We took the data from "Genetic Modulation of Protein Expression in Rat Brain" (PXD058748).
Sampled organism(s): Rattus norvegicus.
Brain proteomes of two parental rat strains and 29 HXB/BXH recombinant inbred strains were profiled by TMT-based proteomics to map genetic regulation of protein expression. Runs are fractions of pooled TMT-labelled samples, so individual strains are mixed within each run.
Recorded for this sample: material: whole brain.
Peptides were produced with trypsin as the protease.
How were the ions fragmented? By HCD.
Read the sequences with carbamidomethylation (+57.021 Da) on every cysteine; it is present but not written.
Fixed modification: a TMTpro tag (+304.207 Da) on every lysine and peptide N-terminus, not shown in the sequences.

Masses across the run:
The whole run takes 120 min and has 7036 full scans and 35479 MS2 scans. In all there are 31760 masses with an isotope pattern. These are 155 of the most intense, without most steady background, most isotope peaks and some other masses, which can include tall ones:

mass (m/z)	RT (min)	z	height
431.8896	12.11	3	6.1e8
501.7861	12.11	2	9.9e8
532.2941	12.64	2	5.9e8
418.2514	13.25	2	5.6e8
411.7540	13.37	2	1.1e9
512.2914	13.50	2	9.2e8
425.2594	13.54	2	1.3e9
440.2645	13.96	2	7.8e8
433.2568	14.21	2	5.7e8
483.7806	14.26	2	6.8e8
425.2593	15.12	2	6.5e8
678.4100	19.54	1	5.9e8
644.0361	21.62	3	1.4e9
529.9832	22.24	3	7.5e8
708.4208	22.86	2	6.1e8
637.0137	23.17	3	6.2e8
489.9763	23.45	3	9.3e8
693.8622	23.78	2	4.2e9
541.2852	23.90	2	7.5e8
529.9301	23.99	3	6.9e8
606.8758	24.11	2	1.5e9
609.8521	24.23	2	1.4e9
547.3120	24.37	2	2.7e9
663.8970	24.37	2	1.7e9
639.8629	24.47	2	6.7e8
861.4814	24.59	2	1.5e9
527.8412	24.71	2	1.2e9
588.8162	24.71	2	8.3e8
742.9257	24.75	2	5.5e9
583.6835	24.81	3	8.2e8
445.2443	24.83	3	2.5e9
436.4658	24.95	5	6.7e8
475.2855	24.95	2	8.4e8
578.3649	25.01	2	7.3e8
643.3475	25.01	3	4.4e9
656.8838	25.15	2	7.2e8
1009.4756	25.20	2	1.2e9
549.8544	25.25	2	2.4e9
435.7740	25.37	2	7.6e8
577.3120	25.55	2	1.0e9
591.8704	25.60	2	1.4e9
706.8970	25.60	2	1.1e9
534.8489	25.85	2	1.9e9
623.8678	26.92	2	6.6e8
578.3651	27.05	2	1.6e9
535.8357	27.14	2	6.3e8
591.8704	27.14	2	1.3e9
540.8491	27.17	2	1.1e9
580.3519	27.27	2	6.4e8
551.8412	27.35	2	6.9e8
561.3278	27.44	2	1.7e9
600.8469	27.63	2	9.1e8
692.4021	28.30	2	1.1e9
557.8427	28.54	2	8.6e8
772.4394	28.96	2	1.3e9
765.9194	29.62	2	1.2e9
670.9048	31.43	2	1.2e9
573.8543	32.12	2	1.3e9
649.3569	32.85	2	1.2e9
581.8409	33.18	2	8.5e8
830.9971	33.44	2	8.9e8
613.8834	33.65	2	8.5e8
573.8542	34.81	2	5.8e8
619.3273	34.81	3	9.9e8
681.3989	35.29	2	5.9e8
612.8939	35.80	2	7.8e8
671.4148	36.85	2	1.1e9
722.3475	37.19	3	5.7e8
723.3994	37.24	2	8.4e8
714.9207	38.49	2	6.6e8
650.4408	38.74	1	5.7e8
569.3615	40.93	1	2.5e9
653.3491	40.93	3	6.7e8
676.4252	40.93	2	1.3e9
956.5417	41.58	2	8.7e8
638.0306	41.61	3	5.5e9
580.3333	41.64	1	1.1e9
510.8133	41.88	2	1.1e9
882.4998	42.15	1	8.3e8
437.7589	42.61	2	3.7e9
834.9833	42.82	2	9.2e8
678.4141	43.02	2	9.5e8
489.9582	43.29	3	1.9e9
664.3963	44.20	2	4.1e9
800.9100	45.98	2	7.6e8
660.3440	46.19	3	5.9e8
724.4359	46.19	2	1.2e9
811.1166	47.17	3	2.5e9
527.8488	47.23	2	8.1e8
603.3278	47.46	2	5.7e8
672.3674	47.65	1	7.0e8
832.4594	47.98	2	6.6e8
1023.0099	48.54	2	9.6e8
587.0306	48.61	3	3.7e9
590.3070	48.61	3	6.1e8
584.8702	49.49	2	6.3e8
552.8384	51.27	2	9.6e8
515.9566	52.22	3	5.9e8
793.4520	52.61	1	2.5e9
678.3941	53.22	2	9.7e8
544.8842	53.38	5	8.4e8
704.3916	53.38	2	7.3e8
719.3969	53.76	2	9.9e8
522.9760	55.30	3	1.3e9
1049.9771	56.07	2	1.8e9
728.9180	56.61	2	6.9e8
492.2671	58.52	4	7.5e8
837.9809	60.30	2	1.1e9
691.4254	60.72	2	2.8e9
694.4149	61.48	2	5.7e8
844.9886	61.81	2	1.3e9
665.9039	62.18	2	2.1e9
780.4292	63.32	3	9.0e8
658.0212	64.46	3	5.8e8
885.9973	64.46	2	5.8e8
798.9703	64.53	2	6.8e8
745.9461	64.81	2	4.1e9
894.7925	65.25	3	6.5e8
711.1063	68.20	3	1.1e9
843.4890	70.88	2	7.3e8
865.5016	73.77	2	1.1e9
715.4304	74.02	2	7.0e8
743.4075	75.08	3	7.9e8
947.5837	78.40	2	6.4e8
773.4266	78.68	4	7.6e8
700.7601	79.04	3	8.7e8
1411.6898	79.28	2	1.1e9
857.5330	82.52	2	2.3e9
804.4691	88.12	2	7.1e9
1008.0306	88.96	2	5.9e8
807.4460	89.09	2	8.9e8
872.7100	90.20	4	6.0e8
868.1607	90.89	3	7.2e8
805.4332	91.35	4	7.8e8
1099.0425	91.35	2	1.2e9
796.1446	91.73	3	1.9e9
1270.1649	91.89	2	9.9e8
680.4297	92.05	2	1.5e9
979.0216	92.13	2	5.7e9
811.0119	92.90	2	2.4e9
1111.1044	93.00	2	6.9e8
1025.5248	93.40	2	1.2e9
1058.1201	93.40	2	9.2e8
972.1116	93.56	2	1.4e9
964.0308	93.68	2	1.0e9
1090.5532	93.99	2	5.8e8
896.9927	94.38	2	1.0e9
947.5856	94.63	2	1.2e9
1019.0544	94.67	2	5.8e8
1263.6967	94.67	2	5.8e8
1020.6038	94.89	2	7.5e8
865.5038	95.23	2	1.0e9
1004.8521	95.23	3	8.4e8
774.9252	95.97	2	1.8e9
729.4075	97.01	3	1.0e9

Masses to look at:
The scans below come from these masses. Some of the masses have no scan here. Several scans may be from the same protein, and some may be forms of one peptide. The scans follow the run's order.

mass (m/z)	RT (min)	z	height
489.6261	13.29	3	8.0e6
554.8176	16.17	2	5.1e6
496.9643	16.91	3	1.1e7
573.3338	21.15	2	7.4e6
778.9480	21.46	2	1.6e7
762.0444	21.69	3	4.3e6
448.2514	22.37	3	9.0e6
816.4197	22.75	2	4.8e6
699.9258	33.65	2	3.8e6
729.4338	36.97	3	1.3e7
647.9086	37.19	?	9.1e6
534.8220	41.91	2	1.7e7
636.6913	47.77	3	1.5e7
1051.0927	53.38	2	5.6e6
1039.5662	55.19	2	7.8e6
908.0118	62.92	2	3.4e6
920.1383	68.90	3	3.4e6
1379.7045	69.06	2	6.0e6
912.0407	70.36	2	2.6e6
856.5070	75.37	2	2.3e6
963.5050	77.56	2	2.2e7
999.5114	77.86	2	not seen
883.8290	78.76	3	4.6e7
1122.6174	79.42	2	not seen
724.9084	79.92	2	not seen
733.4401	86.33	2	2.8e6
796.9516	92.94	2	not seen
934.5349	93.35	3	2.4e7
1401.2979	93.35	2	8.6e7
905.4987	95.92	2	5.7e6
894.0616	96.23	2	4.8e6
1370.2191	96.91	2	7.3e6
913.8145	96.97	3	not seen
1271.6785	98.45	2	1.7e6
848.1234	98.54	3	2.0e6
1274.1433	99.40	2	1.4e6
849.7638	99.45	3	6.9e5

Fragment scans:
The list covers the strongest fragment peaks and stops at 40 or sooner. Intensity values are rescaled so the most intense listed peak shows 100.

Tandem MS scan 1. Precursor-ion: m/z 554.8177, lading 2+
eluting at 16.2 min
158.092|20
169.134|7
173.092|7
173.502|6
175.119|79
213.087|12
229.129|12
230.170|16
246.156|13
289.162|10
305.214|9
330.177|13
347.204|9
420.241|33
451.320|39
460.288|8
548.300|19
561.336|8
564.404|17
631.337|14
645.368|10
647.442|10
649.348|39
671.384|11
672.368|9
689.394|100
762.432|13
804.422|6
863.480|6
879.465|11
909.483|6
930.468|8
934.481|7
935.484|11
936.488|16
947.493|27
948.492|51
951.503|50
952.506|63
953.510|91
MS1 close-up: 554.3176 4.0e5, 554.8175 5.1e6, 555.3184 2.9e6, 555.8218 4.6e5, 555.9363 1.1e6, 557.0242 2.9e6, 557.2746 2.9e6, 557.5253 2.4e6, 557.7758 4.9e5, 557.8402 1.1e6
Peptide call: DQTLTAR - secure
Source protein: Structural maintenance of chromosomes flexible hinge domain containing 1 (Smchd1, A0A8I6GAU4)
Peak assignments: y1-NH3 = 158.092 | int(TA) = 173.092 | y1 = 175.119 | y2-NH3 = 229.129 | y2 = 246.156 | cleaved tag = 305.214 | y3-NH3 = 330.177 | y3 = 347.204 | b1 = 420.241 | y4 = 460.288 | b2 = 548.300 | y5 = 561.336 | b3-H2O = 631.337 | b3 = 649.348 | y6-H2O = 671.384 | y6-NH3 = 672.368 | y6 = 689.394 | b4 = 762.432 | b5 = 863.480

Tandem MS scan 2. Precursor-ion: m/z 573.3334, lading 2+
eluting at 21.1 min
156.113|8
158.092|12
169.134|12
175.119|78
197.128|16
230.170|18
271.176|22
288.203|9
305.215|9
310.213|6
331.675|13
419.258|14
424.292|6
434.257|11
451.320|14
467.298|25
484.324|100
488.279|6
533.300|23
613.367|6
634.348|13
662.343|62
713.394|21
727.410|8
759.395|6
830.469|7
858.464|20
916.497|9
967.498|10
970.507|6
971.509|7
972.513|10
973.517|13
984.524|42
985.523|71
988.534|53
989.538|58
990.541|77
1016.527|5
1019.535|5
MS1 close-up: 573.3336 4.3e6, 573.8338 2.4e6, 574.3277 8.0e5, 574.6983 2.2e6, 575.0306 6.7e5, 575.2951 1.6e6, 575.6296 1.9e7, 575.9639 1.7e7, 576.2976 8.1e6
Peptide call: NNEPVLR - secure
Source protein: Phosphatase and actin regulator 3 (Phactr3, Q6RFY2)
Peak assignments: y1-NH3 = 158.092 | int(PV-CO) = 169.134 | y1 = 175.119 | int(PV) = 197.128 | y2-NH3 = 271.176 | y2 = 288.203 | cleaved tag = 305.215 | int(PVL) = 310.213 | b1 = 419.258 | y4-NH3 = 467.298 | y4 = 484.324 | b2 = 533.300 | y5 = 613.367 | a3 = 634.348 | b3 = 662.343 | y6 = 727.410 | b4 = 759.395 | a5 = 830.469 | b5 = 858.464

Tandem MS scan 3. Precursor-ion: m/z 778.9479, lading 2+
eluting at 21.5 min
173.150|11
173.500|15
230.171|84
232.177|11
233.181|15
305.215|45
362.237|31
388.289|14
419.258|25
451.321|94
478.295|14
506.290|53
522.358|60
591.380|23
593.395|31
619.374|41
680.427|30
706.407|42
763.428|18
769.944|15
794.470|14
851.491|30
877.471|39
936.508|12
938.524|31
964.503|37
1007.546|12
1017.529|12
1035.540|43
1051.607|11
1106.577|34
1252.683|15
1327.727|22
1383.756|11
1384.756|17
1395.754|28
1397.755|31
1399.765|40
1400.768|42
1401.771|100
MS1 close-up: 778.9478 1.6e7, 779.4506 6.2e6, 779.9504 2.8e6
Peptide call: GGSLSGNSAAK - secure
Source protein: ARFGEF family member 3 (Arfgef3, A0A8I5ZMK5)
Peak assignments: cleaved tag = 305.215 | b1 = 362.237 | b2 = 419.258 | y1 = 451.321 | a3 = 478.295 | b3 = 506.290 | y2 = 522.358 | a4 = 591.380 | y3 = 593.395 | b4 = 619.374 | y4 = 680.427 | b5 = 706.407 | b6 = 763.428 | precursor-H2O++ = 769.944 | y5 = 794.470 | y6 = 851.491 | b7 = 877.471 | a8 = 936.508 | y7 = 938.524 | b8 = 964.503 | a9 = 1007.546 | b9-H2O = 1017.529 | b9 = 1035.540 | y8 = 1051.607 | b10 = 1106.577

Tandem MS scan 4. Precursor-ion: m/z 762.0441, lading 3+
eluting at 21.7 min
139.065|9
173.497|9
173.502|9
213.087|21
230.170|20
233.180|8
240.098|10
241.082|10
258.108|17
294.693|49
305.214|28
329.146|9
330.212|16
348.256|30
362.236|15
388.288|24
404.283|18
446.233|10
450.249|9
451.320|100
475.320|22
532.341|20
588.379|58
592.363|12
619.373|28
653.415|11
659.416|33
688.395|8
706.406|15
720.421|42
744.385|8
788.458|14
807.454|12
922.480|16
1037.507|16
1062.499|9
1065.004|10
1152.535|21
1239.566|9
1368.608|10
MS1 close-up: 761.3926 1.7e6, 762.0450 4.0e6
Peptide call: GLGSSTDDDSEQEAHK - secure
Source protein: Rho GTPase activating protein 23 (Arhgap23, F1M2D4)
Peak assignments: int(EQ-H2O) = 240.098 | int(EQ) = 258.108 | y2++ = 294.693 | cleaved tag = 305.214 | int(QEA) = 329.146 | y3++ = 330.212 | b1 = 362.236 | y5-NH3++ = 450.249 | y1 = 451.320 | b2 = 475.320 | b3 = 532.341 | y2 = 588.379 | b4 = 619.373 | y3 = 659.416 | b5-H2O = 688.395 | b5 = 706.406 | y4 = 788.458 | b6 = 807.454 | b7 = 922.480 | b8 = 1037.507 | b9 = 1152.535 | b10 = 1239.566 | b11 = 1368.608

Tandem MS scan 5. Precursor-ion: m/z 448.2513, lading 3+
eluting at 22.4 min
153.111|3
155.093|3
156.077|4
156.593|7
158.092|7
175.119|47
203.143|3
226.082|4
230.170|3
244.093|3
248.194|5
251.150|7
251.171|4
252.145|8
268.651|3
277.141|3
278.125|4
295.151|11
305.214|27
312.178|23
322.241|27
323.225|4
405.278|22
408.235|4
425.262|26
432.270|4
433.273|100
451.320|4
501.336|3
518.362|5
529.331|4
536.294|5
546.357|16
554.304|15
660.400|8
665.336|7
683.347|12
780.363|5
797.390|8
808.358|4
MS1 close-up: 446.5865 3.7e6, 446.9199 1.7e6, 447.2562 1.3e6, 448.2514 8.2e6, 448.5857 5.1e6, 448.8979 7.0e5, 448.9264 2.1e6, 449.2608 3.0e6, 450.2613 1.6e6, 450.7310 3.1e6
Peptide call: QLNEELHR - secure
Source protein: 1-phosphatidylinositol 3-phosphate 5-kinase (Pikfyve, A0A8I5YBG1)
Peak assignments: y2++ = 156.593 | y1-NH3 = 158.092 | y1 = 175.119 | int(NE-H2O) = 226.082 | int(NE) = 244.093 | int(LH) = 251.150 | y4-H2O++ = 268.651 | y2-NH3 = 295.151 | cleaved tag = 305.214 | y2 = 312.178 | a1 = 405.278 | y3-NH3 = 408.235 | y3 = 425.262 | b1 = 433.273 | a2 = 518.362 | b2-NH3 = 529.331 | y4-H2O = 536.294 | b2 = 546.357 | y4 = 554.304 | b3 = 660.400 | y5-H2O = 665.336 | y5 = 683.347 | y6-NH3 = 780.363 | y6 = 797.390

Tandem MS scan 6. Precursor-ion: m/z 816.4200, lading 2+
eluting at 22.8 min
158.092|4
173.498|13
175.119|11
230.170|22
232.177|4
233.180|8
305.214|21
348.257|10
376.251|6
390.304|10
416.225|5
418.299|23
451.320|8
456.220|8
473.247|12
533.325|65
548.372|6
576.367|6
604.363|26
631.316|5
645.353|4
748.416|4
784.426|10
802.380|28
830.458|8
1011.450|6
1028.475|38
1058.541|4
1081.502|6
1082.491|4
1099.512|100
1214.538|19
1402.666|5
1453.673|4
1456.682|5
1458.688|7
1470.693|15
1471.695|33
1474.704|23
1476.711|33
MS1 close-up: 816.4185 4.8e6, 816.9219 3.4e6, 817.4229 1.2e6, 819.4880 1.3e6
Peptide call: LDAPEGGGGTGPSGR - secure
Source protein: Protocadherin 7 (Pcdh7, A0A8I6AB03)
Peak assignments: y1-NH3 = 158.092 | y1 = 175.119 | cleaved tag = 305.214 | a1 = 390.304 | y4 = 416.225 | b1 = 418.299 | y5-NH3 = 456.220 | y5 = 473.247 | b2 = 533.325 | a3 = 576.367 | b3 = 604.363 | y7 = 631.316 | y10 = 802.380 | b5 = 830.458 | y12-NH3 = 1011.450 | y12 = 1028.475 | b9 = 1058.541 | y13-H2O = 1081.502 | y13-NH3 = 1082.491 | y13 = 1099.512 | y14 = 1214.538

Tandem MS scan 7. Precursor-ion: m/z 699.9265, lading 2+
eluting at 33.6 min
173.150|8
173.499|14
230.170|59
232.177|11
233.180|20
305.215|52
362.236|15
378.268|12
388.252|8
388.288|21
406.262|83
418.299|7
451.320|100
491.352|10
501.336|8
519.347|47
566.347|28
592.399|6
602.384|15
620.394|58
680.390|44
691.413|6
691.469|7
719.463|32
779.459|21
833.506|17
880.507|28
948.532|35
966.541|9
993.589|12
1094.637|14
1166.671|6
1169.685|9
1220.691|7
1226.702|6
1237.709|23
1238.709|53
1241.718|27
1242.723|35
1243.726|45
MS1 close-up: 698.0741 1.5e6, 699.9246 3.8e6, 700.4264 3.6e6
Peptide call: TITVNDK - secure
Source protein: Unconventional myosin-IXb (Myo9b, Q63358)
Peak assignments: cleaved tag = 305.215 | a1 = 378.268 | b1 = 406.262 | y1 = 451.320 | a2 = 491.352 | b2-H2O = 501.336 | b2 = 519.347 | y2 = 566.347 | a3 = 592.399 | b3-H2O = 602.384 | b3 = 620.394 | y3 = 680.390 | precursor-NH3++ = 691.413 | a4 = 691.469 | b4 = 719.463 | y4 = 779.459 | b5 = 833.506 | y5 = 880.507 | b6 = 948.532 | y6 = 993.589

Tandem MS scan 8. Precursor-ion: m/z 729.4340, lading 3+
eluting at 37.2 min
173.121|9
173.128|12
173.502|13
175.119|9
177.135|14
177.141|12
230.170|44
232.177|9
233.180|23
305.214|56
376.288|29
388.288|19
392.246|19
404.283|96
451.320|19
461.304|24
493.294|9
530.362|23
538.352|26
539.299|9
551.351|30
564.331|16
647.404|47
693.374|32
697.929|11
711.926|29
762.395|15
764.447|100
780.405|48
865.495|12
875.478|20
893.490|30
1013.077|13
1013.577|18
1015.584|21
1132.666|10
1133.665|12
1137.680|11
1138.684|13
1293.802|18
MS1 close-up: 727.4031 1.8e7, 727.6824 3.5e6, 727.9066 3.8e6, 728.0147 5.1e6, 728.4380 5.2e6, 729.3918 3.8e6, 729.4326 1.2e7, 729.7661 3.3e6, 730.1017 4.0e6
Peptide call: STAESLPKPESK - secure
Source protein: Oxysterol-binding protein (Osbp2, D3ZHG4)
Peak assignments: cleaved tag = 305.214 | b1 = 392.246 | y1 = 451.320 | b2 = 493.294 | int(PK) = 530.362 | y2 = 538.352 | b3 = 564.331 | y6++ = 647.404 | b4 = 693.374 | b8++ = 711.926 | b5-H2O = 762.395 | y4 = 764.447 | b5 = 780.405 | a6 = 865.495 | b6-H2O = 875.478 | b6 = 893.490 | y6 = 1293.802

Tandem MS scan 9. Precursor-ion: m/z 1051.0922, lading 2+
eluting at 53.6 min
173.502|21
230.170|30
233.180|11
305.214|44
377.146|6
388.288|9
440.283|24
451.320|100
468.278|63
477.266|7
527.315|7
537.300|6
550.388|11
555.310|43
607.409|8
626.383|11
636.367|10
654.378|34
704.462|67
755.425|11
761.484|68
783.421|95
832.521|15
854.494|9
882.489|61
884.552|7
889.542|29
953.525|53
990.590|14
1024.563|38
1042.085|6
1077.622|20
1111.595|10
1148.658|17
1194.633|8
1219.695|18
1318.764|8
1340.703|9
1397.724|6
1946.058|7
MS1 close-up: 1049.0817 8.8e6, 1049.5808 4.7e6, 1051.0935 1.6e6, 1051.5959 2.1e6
Peptide call: YSVEVAASTGAGPGVK - secure
Source protein: Roundabout homolog 1 (Robo1, O55005)
Peak assignments: cleaved tag = 305.214 | a1 = 440.283 | y1 = 451.320 | b1 = 468.278 | a2 = 527.315 | b2-H2O = 537.300 | y2 = 550.388 | b2 = 555.310 | y3 = 607.409 | a3 = 626.383 | b3-H2O = 636.367 | b3 = 654.378 | y4 = 704.462 | a4 = 755.425 | y5 = 761.484 | b4 = 783.421 | y6 = 832.521 | a5 = 854.494 | b5 = 882.489 | y7 = 889.542 | b6 = 953.525 | y8 = 990.590 | b7 = 1024.563 | precursor-H2O++ = 1042.085 | y9 = 1077.622 | b8 = 1111.595 | y10 = 1148.658 | b9-H2O = 1194.633 | y11 = 1219.695 | y12 = 1318.764 | b11 = 1340.703 | b12 = 1397.724

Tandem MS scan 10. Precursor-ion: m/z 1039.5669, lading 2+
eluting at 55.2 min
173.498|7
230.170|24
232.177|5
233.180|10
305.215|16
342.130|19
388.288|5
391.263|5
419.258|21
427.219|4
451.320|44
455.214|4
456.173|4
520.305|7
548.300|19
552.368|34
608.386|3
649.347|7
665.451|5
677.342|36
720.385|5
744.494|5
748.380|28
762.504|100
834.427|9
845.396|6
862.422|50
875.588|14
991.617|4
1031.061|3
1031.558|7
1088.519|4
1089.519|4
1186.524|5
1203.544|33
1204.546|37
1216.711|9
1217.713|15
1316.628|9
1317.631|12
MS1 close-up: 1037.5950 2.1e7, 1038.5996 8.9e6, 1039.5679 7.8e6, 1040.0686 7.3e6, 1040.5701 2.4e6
Peptide call: NEEANPEDIPLTK - secure
Source protein: Protocadherin 7 (Pcdh7, A0A8I6AB03)
Peak assignments: cleaved tag = 305.215 | int(PED) = 342.130 | a1 = 391.263 | b1 = 419.258 | y1 = 451.320 | int(PEDI) = 455.214 | int(NPED) = 456.173 | a2 = 520.305 | b2 = 548.300 | y2 = 552.368 | a3 = 649.347 | y3 = 665.451 | b3 = 677.342 | a4 = 720.385 | y4-H2O = 744.494 | b4 = 748.380 | y4 = 762.504 | a5 = 834.427 | b5-NH3 = 845.396 | b5 = 862.422 | y5 = 875.588 | precursor-NH3++ = 1031.061 | precursor-NH3++ isotope = 1031.558 | b7 = 1088.519 | b7 isotope = 1089.519 | b8-NH3 = 1186.524 | b8 = 1203.544 | b8 isotope = 1204.546 | y8 = 1216.711 | b9 = 1316.628 | b9 isotope = 1317.631

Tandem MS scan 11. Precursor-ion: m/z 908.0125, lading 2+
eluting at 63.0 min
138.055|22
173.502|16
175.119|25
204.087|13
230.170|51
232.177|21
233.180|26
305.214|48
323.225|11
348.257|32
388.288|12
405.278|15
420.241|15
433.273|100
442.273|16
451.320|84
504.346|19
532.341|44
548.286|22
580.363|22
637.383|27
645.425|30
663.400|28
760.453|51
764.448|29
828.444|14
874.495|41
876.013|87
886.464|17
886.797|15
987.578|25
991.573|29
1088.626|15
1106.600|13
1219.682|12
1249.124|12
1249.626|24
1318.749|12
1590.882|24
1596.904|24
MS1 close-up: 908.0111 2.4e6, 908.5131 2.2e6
Peptide call: QVLDNLTM[Oxidation]EK - secure
Source protein: Keratin, type I cytoskeletal 9 (KRT9, P35527, Homo sapiens) (or a close relative), a common contaminant
Peak assignments: cleaved tag = 305.214 | a1 = 405.278 | b1 = 433.273 | y1 = 451.320 | a2 = 504.346 | b2 = 532.341 | y2 = 580.363 | b3 = 645.425 | y3-CH4SO = 663.400 | b4 = 760.453 | y4-CH4SO = 764.448 | y4 = 828.444 | b5 = 874.495 | precursor-CH4SO++ = 876.013 | b6 = 987.578 | y6-CH4SO = 991.573 | b7 = 1088.626 | y7-CH4SO = 1106.600 | y8-CH4SO = 1219.682 | y9-CH4SO = 1318.749

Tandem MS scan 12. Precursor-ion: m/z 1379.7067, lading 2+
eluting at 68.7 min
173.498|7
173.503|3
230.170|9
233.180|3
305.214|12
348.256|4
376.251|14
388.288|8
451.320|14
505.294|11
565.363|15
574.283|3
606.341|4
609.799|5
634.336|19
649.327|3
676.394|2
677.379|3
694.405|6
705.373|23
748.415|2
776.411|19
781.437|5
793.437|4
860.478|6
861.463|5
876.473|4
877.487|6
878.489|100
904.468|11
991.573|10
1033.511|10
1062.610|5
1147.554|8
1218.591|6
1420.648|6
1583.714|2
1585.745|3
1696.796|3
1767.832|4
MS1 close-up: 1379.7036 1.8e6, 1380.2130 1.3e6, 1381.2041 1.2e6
Peptide call: AEEAAQENASDYLAIPSENK - secure
Source protein: Sodium channel regulatory subunit beta-3 (Scn3b, Q9JK00)
Peak assignments: cleaved tag = 305.214 | a1 = 348.256 | b1 = 376.251 | y1 = 451.320 | b2 = 505.294 | y2 = 565.363 | a3 = 606.341 | b3 = 634.336 | y3-H2O = 676.394 | y3-NH3 = 677.379 | y3 = 694.405 | b4 = 705.373 | a5 = 748.415 | b5 = 776.411 | y4 = 781.437 | y5-H2O = 860.478 | y5-NH3 = 861.463 | a6 = 876.473 | y5 = 878.489 | b6 = 904.468 | y6 = 991.573 | b7 = 1033.511 | y7 = 1062.610 | b8 = 1147.554 | b9 = 1218.591 | b11 = 1420.648 | b12 = 1583.714 | b13 = 1696.796 | b14 = 1767.832

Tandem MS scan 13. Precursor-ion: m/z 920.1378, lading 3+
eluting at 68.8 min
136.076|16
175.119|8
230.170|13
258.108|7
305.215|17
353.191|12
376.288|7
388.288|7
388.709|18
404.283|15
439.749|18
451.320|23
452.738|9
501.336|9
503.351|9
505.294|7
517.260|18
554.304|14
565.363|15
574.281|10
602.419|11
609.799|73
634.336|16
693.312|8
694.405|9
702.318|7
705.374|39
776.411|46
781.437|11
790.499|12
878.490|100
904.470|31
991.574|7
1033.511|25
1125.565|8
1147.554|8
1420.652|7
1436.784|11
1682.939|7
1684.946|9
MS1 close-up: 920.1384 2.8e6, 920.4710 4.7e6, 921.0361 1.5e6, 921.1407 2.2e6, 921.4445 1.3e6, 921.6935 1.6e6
Same neutral mass as scan 12, at another charge and at about the same time. Recurring here: that scan's b8, b11, y1, y2, y3, y4, y5 and y6.
Peptide call: AEEAAQENASDYLAIPSENK - secure
Source protein: Sodium channel regulatory subunit beta-3 (Scn3b, Q9JK00)
Peak assignments: imm. Y = 136.076 | int(QE) = 258.108 | cleaved tag = 305.215 | y5++ = 439.749 | y1 = 451.320 | b2 = 505.294 | y2 = 565.363 | b3 = 634.336 | y3 = 694.405 | b4 = 705.374 | b5 = 776.411 | y4 = 781.437 | y5 = 878.490 | b6 = 904.470 | y6 = 991.574 | b7 = 1033.511 | b8 = 1147.554 | b11 = 1420.652

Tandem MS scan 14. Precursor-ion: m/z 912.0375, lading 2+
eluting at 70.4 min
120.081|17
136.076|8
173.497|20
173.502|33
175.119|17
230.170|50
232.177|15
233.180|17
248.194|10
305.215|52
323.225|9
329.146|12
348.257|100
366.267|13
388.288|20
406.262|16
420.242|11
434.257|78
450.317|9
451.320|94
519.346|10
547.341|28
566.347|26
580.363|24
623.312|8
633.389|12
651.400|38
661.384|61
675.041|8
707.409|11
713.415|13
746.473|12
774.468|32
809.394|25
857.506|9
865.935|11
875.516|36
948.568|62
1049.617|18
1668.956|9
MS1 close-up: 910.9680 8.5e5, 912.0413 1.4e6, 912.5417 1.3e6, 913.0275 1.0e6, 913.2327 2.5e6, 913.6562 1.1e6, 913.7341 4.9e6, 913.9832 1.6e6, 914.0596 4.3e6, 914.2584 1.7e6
Peptide call: EINITPSLAEK - secure
Source protein: Structural maintenance of chromosomes flexible hinge domain containing 1 (Smchd1, A0A8I6GAU4)
Peak assignments: cleaved tag = 305.215 | a1 = 406.262 | b1 = 434.257 | y1 = 451.320 | a2 = 519.346 | b2 = 547.341 | y2 = 580.363 | a3 = 633.389 | y3 = 651.400 | b3 = 661.384 | y4-H2O = 746.473 | b4 = 774.468 | b5-H2O = 857.506 | b5 = 875.516 | y6 = 948.568 | y7 = 1049.617

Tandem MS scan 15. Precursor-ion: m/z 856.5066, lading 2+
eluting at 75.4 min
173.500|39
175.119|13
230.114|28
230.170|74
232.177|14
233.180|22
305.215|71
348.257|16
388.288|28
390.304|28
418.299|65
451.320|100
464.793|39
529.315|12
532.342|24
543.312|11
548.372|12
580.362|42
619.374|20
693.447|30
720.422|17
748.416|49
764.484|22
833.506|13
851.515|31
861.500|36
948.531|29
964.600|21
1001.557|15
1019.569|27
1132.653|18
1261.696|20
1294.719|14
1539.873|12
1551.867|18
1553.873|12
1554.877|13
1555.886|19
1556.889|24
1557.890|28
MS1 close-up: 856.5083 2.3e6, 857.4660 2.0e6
Peptide call: LNSELSALEK - secure
Source protein: RB1-inducible coiled-coil protein 1 (Rb1cc1, D3ZHK4)
Peak assignments: cleaved tag = 305.215 | a1 = 390.304 | b1 = 418.299 | y1 = 451.320 | b2 = 532.342 | y2 = 580.362 | b3 = 619.374 | y3 = 693.447 | a4 = 720.422 | b4 = 748.416 | y4 = 764.484 | y5-H2O = 833.506 | y5 = 851.515 | b5 = 861.500 | b6 = 948.531 | y6 = 964.600 | b7-H2O = 1001.557 | b7 = 1019.569 | b8 = 1132.653 | b9 = 1261.696 | y9 = 1294.719

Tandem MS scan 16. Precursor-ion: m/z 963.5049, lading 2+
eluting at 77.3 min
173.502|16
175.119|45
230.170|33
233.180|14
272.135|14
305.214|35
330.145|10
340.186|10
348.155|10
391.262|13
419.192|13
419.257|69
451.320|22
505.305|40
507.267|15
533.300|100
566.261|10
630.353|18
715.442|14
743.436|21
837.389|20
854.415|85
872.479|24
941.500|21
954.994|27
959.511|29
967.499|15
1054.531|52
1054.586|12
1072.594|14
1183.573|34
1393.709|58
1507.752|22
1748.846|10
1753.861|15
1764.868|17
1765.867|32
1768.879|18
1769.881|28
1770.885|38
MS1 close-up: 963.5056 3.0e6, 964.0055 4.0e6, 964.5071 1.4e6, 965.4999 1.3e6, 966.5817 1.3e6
Peptide call: NNPIESIPSYAFNR - secure
Source protein: Leucine-rich repeat-containing protein 4 (Lrrc4, Q45R42) (or a close relative)
Peak assignments: y1 = 175.119 | y2-NH3 = 272.135 | cleaved tag = 305.214 | int(PSY-H2O) = 330.145 | int(PIE) = 340.186 | int(PSY) = 348.155 | a1 = 391.262 | int(PSYA) = 419.192 | b1 = 419.257 | a2 = 505.305 | y4 = 507.267 | b2 = 533.300 | int(PSYAF) = 566.261 | b3 = 630.353 | a4 = 715.442 | b4 = 743.436 | y7-NH3 = 837.389 | y7 = 854.415 | b5 = 872.479 | b6-H2O = 941.500 | precursor-NH3++ = 954.994 | b6 = 959.511 | y8 = 967.499 | y9 = 1054.531 | b7-H2O = 1054.586 | b7 = 1072.594 | y10 = 1183.573 | y12 = 1393.709 | y13 = 1507.752

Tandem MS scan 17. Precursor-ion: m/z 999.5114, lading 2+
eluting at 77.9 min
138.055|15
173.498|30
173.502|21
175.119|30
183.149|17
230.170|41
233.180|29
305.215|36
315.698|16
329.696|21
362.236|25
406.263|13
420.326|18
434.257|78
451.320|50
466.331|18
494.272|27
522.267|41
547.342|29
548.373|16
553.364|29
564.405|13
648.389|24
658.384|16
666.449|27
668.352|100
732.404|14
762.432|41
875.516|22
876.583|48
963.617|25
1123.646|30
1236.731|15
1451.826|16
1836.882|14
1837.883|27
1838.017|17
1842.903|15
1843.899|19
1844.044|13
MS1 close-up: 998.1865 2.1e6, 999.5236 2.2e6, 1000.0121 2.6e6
Peptide call: GCPLNQQIDFQAFR - probable
Source protein: Repulsive guidance molecule BMP co-receptor a (Rgma, D4A188)
Peak assignments: y1 = 175.119 | cleaved tag = 305.215 | b1 = 362.236 | a2 = 494.272 | b2 = 522.267 | y5 = 668.352 | b4 = 732.404

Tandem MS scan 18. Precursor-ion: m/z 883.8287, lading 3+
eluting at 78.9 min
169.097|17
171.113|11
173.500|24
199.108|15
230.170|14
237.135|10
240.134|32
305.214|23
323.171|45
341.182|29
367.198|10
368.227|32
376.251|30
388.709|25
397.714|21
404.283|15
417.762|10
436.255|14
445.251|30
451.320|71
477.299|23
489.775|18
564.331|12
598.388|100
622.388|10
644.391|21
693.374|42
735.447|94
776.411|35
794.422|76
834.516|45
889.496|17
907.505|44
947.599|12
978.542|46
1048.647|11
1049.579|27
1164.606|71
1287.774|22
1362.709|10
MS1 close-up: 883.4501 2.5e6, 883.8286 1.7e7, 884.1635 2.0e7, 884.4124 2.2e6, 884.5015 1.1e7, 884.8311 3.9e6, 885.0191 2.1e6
Peptide call: ATSETLAADPTPAATIVHFK - secure
Source protein: Tensin 1 (Tns1, A0A8I6A656)
Peak assignments: int(PA) = 169.097 | int(PT-CO) = 171.113 | int(PT) = 199.108 | int(VH) = 237.135 | int(PAA) = 240.134 | cleaved tag = 305.214 | int(TPAA) = 341.182 | int(PTPA) = 367.198 | y3++ = 368.227 | b1 = 376.251 | y4++ = 417.762 | y1 = 451.320 | b2 = 477.299 | b3 = 564.331 | y2 = 598.388 | y9++ = 644.391 | b4 = 693.374 | y3 = 735.447 | b5-H2O = 776.411 | b5 = 794.422 | y4 = 834.516 | b6-H2O = 889.496 | b6 = 907.505 | y5 = 947.599 | b7 = 978.542 | y6 = 1048.647 | b8 = 1049.579 | b9 = 1164.606 | y9 = 1287.774 | b11 = 1362.709

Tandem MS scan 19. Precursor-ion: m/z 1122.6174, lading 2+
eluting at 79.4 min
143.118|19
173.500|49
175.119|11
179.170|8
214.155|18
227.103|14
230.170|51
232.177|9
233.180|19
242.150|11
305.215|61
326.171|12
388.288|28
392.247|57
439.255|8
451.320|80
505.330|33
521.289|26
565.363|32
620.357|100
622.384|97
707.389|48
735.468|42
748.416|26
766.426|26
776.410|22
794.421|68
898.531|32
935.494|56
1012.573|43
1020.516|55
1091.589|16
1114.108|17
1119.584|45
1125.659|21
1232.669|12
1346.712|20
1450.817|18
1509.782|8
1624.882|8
Peptide call: SIDSSPEVINYLGNK - secure
Source protein: Serine/threonine-protein kinase SMG1 (Smg1, A0A8I6GK52)
Peak assignments: int(PE) = 227.103 | cleaved tag = 305.215 | int(PEV) = 326.171 | b1 = 392.247 | int(PEVI) = 439.255 | y1 = 451.320 | b2 = 505.330 | y2 = 565.363 | b3 = 620.357 | y3 = 622.384 | b4 = 707.389 | y4 = 735.468 | a5 = 766.426 | b5-H2O = 776.410 | b5 = 794.421 | y5 = 898.531 | y6 = 1012.573 | b7 = 1020.516 | a8 = 1091.589 | precursor-NH3++ = 1114.108 | b8 = 1119.584 | y7 = 1125.659 | b9 = 1232.669 | b10 = 1346.712 | y10 = 1450.817 | b11 = 1509.782 | y12 = 1624.882

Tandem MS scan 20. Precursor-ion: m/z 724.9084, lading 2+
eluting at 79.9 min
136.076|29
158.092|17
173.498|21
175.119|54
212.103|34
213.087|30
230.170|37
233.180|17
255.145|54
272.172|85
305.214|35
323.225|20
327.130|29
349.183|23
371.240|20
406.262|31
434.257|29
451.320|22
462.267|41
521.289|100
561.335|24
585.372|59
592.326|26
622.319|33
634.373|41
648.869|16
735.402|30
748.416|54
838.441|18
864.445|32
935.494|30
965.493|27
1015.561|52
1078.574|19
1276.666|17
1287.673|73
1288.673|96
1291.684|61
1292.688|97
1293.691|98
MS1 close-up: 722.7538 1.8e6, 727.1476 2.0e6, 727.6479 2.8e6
Peptide call: EGMLETLVPR - secure
Source protein: G-patch domain and KOW motifs-containing protein (Gpkow, G3V8Z3)
Peak assignments: y1-NH3 = 158.092 | y1 = 175.119 | y2-NH3 = 255.145 | y2 = 272.172 | cleaved tag = 305.214 | y3 = 371.240 | a1 = 406.262 | b1 = 434.257 | y5 = 585.372 | b3 = 622.319 | b4 = 735.402 | b5 = 864.445 | b6 = 965.493 | y9 = 1015.561 | b7 = 1078.574

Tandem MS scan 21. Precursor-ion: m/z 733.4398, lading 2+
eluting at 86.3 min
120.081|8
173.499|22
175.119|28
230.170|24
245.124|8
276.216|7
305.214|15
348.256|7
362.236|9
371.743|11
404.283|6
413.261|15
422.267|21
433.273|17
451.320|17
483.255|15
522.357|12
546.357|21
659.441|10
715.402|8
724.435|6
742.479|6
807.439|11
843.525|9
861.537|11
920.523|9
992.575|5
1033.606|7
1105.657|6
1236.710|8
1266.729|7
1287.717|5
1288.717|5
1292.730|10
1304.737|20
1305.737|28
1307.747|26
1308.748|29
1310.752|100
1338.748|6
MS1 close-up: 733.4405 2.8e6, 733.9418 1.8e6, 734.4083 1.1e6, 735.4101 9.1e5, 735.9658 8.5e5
Peptide call: GAILTTMLVSR - secure
Source protein: Calcium/calmodulin-dependent protein kinase type II subunit gamma (Camk2g, P11730)
Peak assignments: y1 = 175.119 | y2-NH3 = 245.124 | cleaved tag = 305.214 | b1 = 362.236 | b2 = 433.273 | b3 = 546.357 | b4 = 659.441 | precursor-H2O++ = 724.435 | b5-H2O = 742.479 | y7 = 807.439 | b6-H2O = 843.525 | b6 = 861.537 | y8 = 920.523 | b7 = 992.575 | y9 = 1033.606 | b8 = 1105.657

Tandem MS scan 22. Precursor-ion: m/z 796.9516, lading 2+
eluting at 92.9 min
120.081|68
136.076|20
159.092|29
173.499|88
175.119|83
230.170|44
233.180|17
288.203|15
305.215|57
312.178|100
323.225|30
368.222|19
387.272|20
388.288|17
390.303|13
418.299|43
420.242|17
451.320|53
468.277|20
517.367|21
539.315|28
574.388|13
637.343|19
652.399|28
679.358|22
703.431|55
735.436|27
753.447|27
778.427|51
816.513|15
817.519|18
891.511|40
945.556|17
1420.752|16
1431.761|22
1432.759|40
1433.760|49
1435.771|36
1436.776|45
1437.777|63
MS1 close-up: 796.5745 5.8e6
Peptide call: SSEAVIWEVLR - secure
Source protein: Melanoma-associated antigen D1 (Maged2, A0A0G2K8U1)
Peak assignments: imm. W = 159.092 | y1 = 175.119 | y2 = 288.203 | cleaved tag = 305.215 | y3 = 387.272 | b4 = 679.358 | b5 = 778.427 | b6 = 891.511
Probable co-eluting peptide: IVGELEQM[Oxidation]VSEDVPLDHR [z=3] - y2 = 312.178 | b2 = 517.367 | b3 = 574.388 | y5 = 637.343 | b4 = 703.431 | b5 = 816.513 | b6 = 945.556

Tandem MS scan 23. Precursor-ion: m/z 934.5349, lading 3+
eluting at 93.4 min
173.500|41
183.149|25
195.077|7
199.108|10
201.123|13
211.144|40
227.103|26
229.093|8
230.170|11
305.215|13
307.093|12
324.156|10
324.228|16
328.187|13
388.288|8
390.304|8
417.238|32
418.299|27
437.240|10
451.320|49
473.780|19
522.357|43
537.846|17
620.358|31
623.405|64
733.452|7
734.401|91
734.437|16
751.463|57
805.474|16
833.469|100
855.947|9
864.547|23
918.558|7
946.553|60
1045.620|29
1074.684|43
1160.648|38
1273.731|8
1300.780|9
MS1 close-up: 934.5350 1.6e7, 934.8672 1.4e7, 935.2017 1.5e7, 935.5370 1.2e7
Peptide call: ISDNVLVDINNPEPLIQTAK - secure
Source protein: T-complex protein 1 subunit epsilon (Cct5, Q68FQ0)
Peak assignments: int(PL-CO) = 183.149 | int(PE-CO) = 199.108 | int(PL) = 211.144 | int(PE) = 227.103 | int(NN) = 229.093 | cleaved tag = 305.215 | int(PEP) = 324.156 | int(PLI) = 324.228 | int(LVD) = 328.187 | a1 = 390.304 | b1 = 418.299 | int(PEPL) = 437.240 | y1 = 451.320 | y2 = 522.357 | y7++ = 537.846 | b3 = 620.358 | y3 = 623.405 | y4-H2O = 733.452 | b4 = 734.401 | y4-NH3 = 734.437 | y4 = 751.463 | a5 = 805.474 | b5 = 833.469 | y5 = 864.547 | a6 = 918.558 | b6 = 946.553 | b7 = 1045.620 | y7 = 1074.684 | b8 = 1160.648 | b9 = 1273.731 | y9 = 1300.780

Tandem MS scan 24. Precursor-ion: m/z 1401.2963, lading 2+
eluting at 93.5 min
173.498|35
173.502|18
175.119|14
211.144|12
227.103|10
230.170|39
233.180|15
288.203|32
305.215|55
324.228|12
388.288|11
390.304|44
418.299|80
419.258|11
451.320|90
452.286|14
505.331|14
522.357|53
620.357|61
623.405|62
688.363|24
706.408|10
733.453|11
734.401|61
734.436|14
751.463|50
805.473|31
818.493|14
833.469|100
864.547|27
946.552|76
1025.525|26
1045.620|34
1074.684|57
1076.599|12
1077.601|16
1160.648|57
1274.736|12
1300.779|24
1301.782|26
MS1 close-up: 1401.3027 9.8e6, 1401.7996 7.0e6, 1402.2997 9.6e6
The same neutral mass as scan 23, at another charge and at about the same time. Recurring here: that scan's b8, y1, y2, y3, y4, y5, y7 and y9.
Peptide call: ISDNVLVDINNPEPLIQTAK - secure
Source protein: T-complex protein 1 subunit epsilon (Cct5, Q68FQ0)
Peak assignments: int(PL) = 211.144 | int(PE) = 227.103 | cleaved tag = 305.215 | int(PLI) = 324.228 | a1 = 390.304 | b1 = 418.299 | y1 = 451.320 | int(PLIQ) = 452.286 | b2 = 505.331 | y2 = 522.357 | b3 = 620.357 | y3 = 623.405 | a4 = 706.408 | y4-H2O = 733.453 | b4 = 734.401 | y4-NH3 = 734.436 | y4 = 751.463 | a5 = 805.473 | b5 = 833.469 | y5 = 864.547 | b6 = 946.552 | b7 = 1045.620 | y7 = 1074.684 | b8 = 1160.648 | y9 = 1300.779 | y9 isotope = 1301.782

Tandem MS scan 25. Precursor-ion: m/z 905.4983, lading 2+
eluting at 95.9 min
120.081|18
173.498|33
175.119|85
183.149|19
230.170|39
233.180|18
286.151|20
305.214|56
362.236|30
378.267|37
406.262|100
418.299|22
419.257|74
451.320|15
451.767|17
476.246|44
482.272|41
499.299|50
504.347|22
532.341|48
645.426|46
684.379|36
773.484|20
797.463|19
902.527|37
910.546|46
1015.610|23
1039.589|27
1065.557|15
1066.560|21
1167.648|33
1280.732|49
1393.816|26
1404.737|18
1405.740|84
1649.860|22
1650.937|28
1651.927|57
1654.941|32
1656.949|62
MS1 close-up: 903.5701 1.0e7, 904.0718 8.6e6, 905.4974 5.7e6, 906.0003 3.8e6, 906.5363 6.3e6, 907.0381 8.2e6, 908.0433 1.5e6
Peptide call: TPIESLFIEATER - probable
Source protein: Unconventional myosin-IXb (Myo9b, Q63358)
Peak assignments: imm. F = 120.081 | y1 = 175.119 | y2-H2O = 286.151 | cleaved tag = 305.214 | a1 = 378.267 | b1 = 406.262 | y4 = 476.246 | y9 = 1065.557 | y12 = 1404.737

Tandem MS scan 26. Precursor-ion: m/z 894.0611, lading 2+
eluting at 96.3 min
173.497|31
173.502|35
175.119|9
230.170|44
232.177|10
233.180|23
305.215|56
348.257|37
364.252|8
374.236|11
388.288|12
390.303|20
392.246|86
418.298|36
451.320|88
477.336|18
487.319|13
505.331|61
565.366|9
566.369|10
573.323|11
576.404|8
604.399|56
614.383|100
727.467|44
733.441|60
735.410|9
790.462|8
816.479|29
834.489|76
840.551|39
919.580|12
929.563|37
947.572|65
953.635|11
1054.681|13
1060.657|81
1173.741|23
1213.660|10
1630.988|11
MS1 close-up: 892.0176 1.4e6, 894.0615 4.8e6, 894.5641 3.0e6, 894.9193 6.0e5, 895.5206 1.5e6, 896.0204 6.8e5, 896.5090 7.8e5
Peptide call: SIVETILIYK - secure
Source protein: mitogen-activated protein kinase kinase kinase (Map3k5, A0A8I6AEL0)
Peak assignments: cleaved tag = 305.215 | a1 = 364.252 | b1 = 392.246 | y1 = 451.320 | a2 = 477.336 | b2-H2O = 487.319 | b2 = 505.331 | a3 = 576.404 | b3 = 604.399 | y2 = 614.383 | y3 = 727.467 | b4 = 733.441 | b5-H2O = 816.479 | b5 = 834.489 | y4 = 840.551 | a6 = 919.580 | b6-H2O = 929.563 | b6 = 947.572 | y5 = 953.635 | y6 = 1054.681 | b7 = 1060.657 | b8 = 1173.741

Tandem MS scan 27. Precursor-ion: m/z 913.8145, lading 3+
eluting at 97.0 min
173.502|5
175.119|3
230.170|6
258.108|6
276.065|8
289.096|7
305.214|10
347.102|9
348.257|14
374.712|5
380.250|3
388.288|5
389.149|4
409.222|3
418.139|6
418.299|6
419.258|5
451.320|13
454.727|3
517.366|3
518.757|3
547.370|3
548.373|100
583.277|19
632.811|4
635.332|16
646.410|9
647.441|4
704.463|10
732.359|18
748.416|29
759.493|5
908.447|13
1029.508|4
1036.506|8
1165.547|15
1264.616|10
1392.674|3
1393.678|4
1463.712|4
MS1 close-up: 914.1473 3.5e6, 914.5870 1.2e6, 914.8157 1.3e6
Peptide call: NSEICQEVQAICDALGVPK - secure
Source protein: Family with sequence similarity 98, member B (Fam98b, D4AE02)
Peak assignments: int(QE) = 258.108 | int(CD) = 276.065 | int(CQ) = 289.096 | cleaved tag = 305.214 | int(CDA) = 347.102 | int(ICD) = 389.149 | int(CQE) = 418.139 | b1 = 419.258 | y1 = 451.320 | y2 = 548.373 | b3 = 635.332 | y3 = 647.441 | y4 = 704.463 | b4 = 748.416 | b5 = 908.447 | b6 = 1036.506 | b7 = 1165.547 | b8 = 1264.616 | b9 = 1392.674 | b9 isotope = 1393.678 | b10 = 1463.712

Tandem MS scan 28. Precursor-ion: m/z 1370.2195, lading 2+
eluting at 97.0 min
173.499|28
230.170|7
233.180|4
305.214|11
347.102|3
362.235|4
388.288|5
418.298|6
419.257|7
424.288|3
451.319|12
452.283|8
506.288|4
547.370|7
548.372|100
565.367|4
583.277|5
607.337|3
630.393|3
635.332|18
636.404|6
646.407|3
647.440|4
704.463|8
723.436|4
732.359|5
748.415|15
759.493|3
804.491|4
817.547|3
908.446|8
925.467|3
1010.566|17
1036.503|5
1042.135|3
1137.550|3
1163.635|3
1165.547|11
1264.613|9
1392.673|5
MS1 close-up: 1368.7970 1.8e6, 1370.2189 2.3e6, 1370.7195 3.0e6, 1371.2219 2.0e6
Same neutral mass as scan 27, at another charge and at about the same time. Shared peaks include scan 27's b6, b7, b8, b9, y1, y2, y3 and y4.
Peptide call: NSEICQEVQAICDALGVPK - secure
Source protein: Family with sequence similarity 98, member B (Fam98b, D4AE02)
Peak assignments: cleaved tag = 305.214 | int(CDA) = 347.102 | b1 = 419.257 | y1 = 451.319 | b2 = 506.288 | y2 = 548.372 | a3 = 607.337 | b3 = 635.332 | y3 = 647.440 | y4 = 704.463 | b4 = 748.415 | y5 = 817.547 | b5 = 908.446 | b6 = 1036.503 | a7 = 1137.550 | y8 = 1163.635 | b7 = 1165.547 | b8 = 1264.613 | b9 = 1392.673

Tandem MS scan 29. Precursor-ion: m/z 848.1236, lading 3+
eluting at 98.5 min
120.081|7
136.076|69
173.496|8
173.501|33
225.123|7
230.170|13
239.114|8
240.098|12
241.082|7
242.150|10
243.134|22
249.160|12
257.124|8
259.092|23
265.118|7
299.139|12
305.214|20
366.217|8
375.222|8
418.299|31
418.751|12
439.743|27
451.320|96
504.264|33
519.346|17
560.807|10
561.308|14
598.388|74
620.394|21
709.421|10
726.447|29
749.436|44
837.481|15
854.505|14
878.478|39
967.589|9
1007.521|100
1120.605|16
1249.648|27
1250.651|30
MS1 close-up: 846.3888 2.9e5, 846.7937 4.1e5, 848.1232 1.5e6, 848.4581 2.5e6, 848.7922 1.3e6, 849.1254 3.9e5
Peptide call: ITTEEEIEYYIQQFK - secure
Source protein: Bifunctional epoxide hydrolase 2 (Ephx2, P80299)
Peak assignments: imm. F = 120.081 | imm. Y = 136.076 | int(EI-H2O) = 225.123 | int(EE-H2O) = 241.082 | int(IQ) = 242.150 | int(EI) = 243.134 | int(QQ) = 257.124 | int(EE) = 259.092 | cleaved tag = 305.214 | b1 = 418.299 | y1 = 451.320 | b2 = 519.346 | y2 = 598.388 | b3 = 620.394 | y3-NH3 = 709.421 | y3 = 726.447 | b4 = 749.436 | y4-NH3 = 837.481 | y4 = 854.505 | b5 = 878.478 | y5 = 967.589 | b6 = 1007.521 | b7 = 1120.605 | b8 = 1249.648 | b8 isotope = 1250.651

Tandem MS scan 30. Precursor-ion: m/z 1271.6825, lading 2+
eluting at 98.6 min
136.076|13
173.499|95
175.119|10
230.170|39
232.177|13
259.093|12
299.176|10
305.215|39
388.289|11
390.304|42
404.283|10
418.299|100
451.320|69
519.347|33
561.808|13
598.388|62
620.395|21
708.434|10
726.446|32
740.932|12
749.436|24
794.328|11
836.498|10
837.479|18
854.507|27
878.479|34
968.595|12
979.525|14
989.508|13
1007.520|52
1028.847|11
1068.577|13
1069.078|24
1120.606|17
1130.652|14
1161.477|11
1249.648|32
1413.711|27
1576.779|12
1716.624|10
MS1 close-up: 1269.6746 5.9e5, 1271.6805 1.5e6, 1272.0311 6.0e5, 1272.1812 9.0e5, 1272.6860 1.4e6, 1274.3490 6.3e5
Same neutral mass as scan 29, in a different charge state and at about the same time. Recurring here: that scan's b5, b6, b7, b8, y1, y2, y3 and y4.
Peptide call: ITTEEEIEYYIQQFK - secure
Source protein: Bifunctional epoxide hydrolase 2 (Ephx2, P80299)
Peak assignments: imm. Y = 136.076 | int(EE) = 259.093 | cleaved tag = 305.215 | a1 = 390.304 | b1 = 418.299 | y1 = 451.320 | b2 = 519.347 | y2 = 598.388 | b3 = 620.395 | y3-H2O = 708.434 | y3 = 726.446 | b4 = 749.436 | y4-H2O = 836.498 | y4-NH3 = 837.479 | y4 = 854.507 | b5 = 878.479 | a6 = 979.525 | b6-H2O = 989.508 | b6 = 1007.520 | b7 = 1120.606 | y6 = 1130.652 | b8 = 1249.648

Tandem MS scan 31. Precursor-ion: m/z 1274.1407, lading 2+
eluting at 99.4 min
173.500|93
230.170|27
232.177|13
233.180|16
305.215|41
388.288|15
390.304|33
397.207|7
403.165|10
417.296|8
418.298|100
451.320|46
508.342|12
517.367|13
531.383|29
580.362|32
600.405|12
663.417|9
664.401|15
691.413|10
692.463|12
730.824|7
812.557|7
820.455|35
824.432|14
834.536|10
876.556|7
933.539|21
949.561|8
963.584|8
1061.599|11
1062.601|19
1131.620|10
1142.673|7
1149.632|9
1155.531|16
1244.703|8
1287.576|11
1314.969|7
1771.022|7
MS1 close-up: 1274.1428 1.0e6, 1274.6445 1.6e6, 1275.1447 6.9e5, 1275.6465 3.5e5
Peptide call: LLCELQSIMSEDEDEK - secure
Source protein: Swi5-dependent recombination DNA repair protein 1 homolog (Sfr1, Q6TXG9)
Peak assignments: cleaved tag = 305.215 | a1 = 390.304 | int(LCE) = 403.165 | b1 = 418.298 | y1 = 451.320 | b2 = 531.383 | y2 = 580.362 | a3 = 663.417 | b3 = 691.413 | b4 = 820.455 | y4 = 824.432 | b5 = 933.539 | b6 = 1061.599 | y7 = 1155.531

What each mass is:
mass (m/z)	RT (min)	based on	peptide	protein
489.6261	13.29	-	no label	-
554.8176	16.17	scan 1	DQTLTAR	Smchd1
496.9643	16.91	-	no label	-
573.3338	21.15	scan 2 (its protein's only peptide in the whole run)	NNEPVLR	Phactr3 (rests on one peptide)
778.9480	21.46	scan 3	GGSLSGNSAAK	Arfgef3
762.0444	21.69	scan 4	GLGSSTDDDSEQEAHK	Arhgap23
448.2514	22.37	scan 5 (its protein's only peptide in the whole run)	QLNEELHR	Pikfyve (rests on one peptide)
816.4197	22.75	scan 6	LDAPEGGGGTGPSGR	Pcdh7
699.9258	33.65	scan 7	TITVNDK	Myo9b
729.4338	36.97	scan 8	STAESLPKPESK	Osbp2
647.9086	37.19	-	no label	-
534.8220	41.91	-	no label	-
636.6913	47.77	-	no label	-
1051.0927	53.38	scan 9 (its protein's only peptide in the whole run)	YSVEVAASTGAGPGVK	Robo1 (rests on one peptide)
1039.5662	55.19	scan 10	NEEANPEDIPLTK	Pcdh7
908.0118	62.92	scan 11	QVLDNLTM[Oxidation]EK	KRT9 of Homo sapiens (or a close relative), a contaminant
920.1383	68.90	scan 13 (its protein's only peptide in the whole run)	AEEAAQENASDYLAIPSENK	Scn3b (rests on one peptide)
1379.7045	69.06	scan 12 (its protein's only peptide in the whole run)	AEEAAQENASDYLAIPSENK	Scn3b (rests on one peptide)
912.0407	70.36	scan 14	EINITPSLAEK	Smchd1
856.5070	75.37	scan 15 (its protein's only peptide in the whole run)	LNSELSALEK	Rb1cc1 (rests on one peptide)
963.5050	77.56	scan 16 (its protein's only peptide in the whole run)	NNPIESIPSYAFNR	Lrrc4 (or a close relative) (rests on one peptide)
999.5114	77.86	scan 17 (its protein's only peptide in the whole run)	GCPLNQQIDFQAFR	Rgma (rests on one peptide)
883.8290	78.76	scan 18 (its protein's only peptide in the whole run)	ATSETLAADPTPAATIVHFK	Tns1 (rests on one peptide)
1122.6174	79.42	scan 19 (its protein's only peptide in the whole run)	SIDSSPEVINYLGNK	Smg1 (rests on one peptide)
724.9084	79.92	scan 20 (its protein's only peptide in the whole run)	EGMLETLVPR	Gpkow (rests on one peptide)
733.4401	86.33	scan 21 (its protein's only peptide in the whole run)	GAILTTMLVSR	Camk2g (rests on one peptide)
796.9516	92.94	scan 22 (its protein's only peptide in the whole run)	SSEAVIWEVLR	Maged2 (rests on one peptide)
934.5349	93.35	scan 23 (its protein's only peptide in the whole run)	ISDNVLVDINNPEPLIQTAK	Cct5 (rests on one peptide)
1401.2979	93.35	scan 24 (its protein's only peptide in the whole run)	ISDNVLVDINNPEPLIQTAK	Cct5 (rests on one peptide)
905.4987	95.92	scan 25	TPIESLFIEATER	Myo9b
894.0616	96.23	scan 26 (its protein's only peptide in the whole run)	SIVETILIYK	Map3k5 (rests on one peptide)
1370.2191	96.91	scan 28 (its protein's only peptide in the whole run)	NSEICQEVQAICDALGVPK	Fam98b (rests on one peptide)
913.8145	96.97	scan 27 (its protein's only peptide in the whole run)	NSEICQEVQAICDALGVPK	Fam98b (rests on one peptide)
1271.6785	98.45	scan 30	ITTEEEIEYYIQQFK	Ephx2
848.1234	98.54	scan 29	ITTEEEIEYYIQQFK	Ephx2
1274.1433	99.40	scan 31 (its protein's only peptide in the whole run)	LLCELQSIMSEDEDEK	Sfr1 (rests on one peptide)
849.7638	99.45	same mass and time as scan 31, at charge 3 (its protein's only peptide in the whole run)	LLCELQSIMSEDEDEK	Sfr1 (rests on one peptide)

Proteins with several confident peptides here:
- Scans 1 and 14: 2 peptides of Structural maintenance of chromosomes flexible hinge domain containing 1 (Smchd1, A0A8I6GAU4). These scans cover residues 1092-1098 and 1166-1176 of its 2092 residues.
- Scans 6 and 10: 2 peptides of Protocadherin 7 (Pcdh7, A0A8I6AB03). These scans cover residues 226-240 and 1244-1256 of its 1275 residues.
- Scans 7 and 25: 2 peptides of Unconventional myosin-IXb (Myo9b, Q63358). These scans cover residues 458-464 and 1491-1503 of its 1980 residues.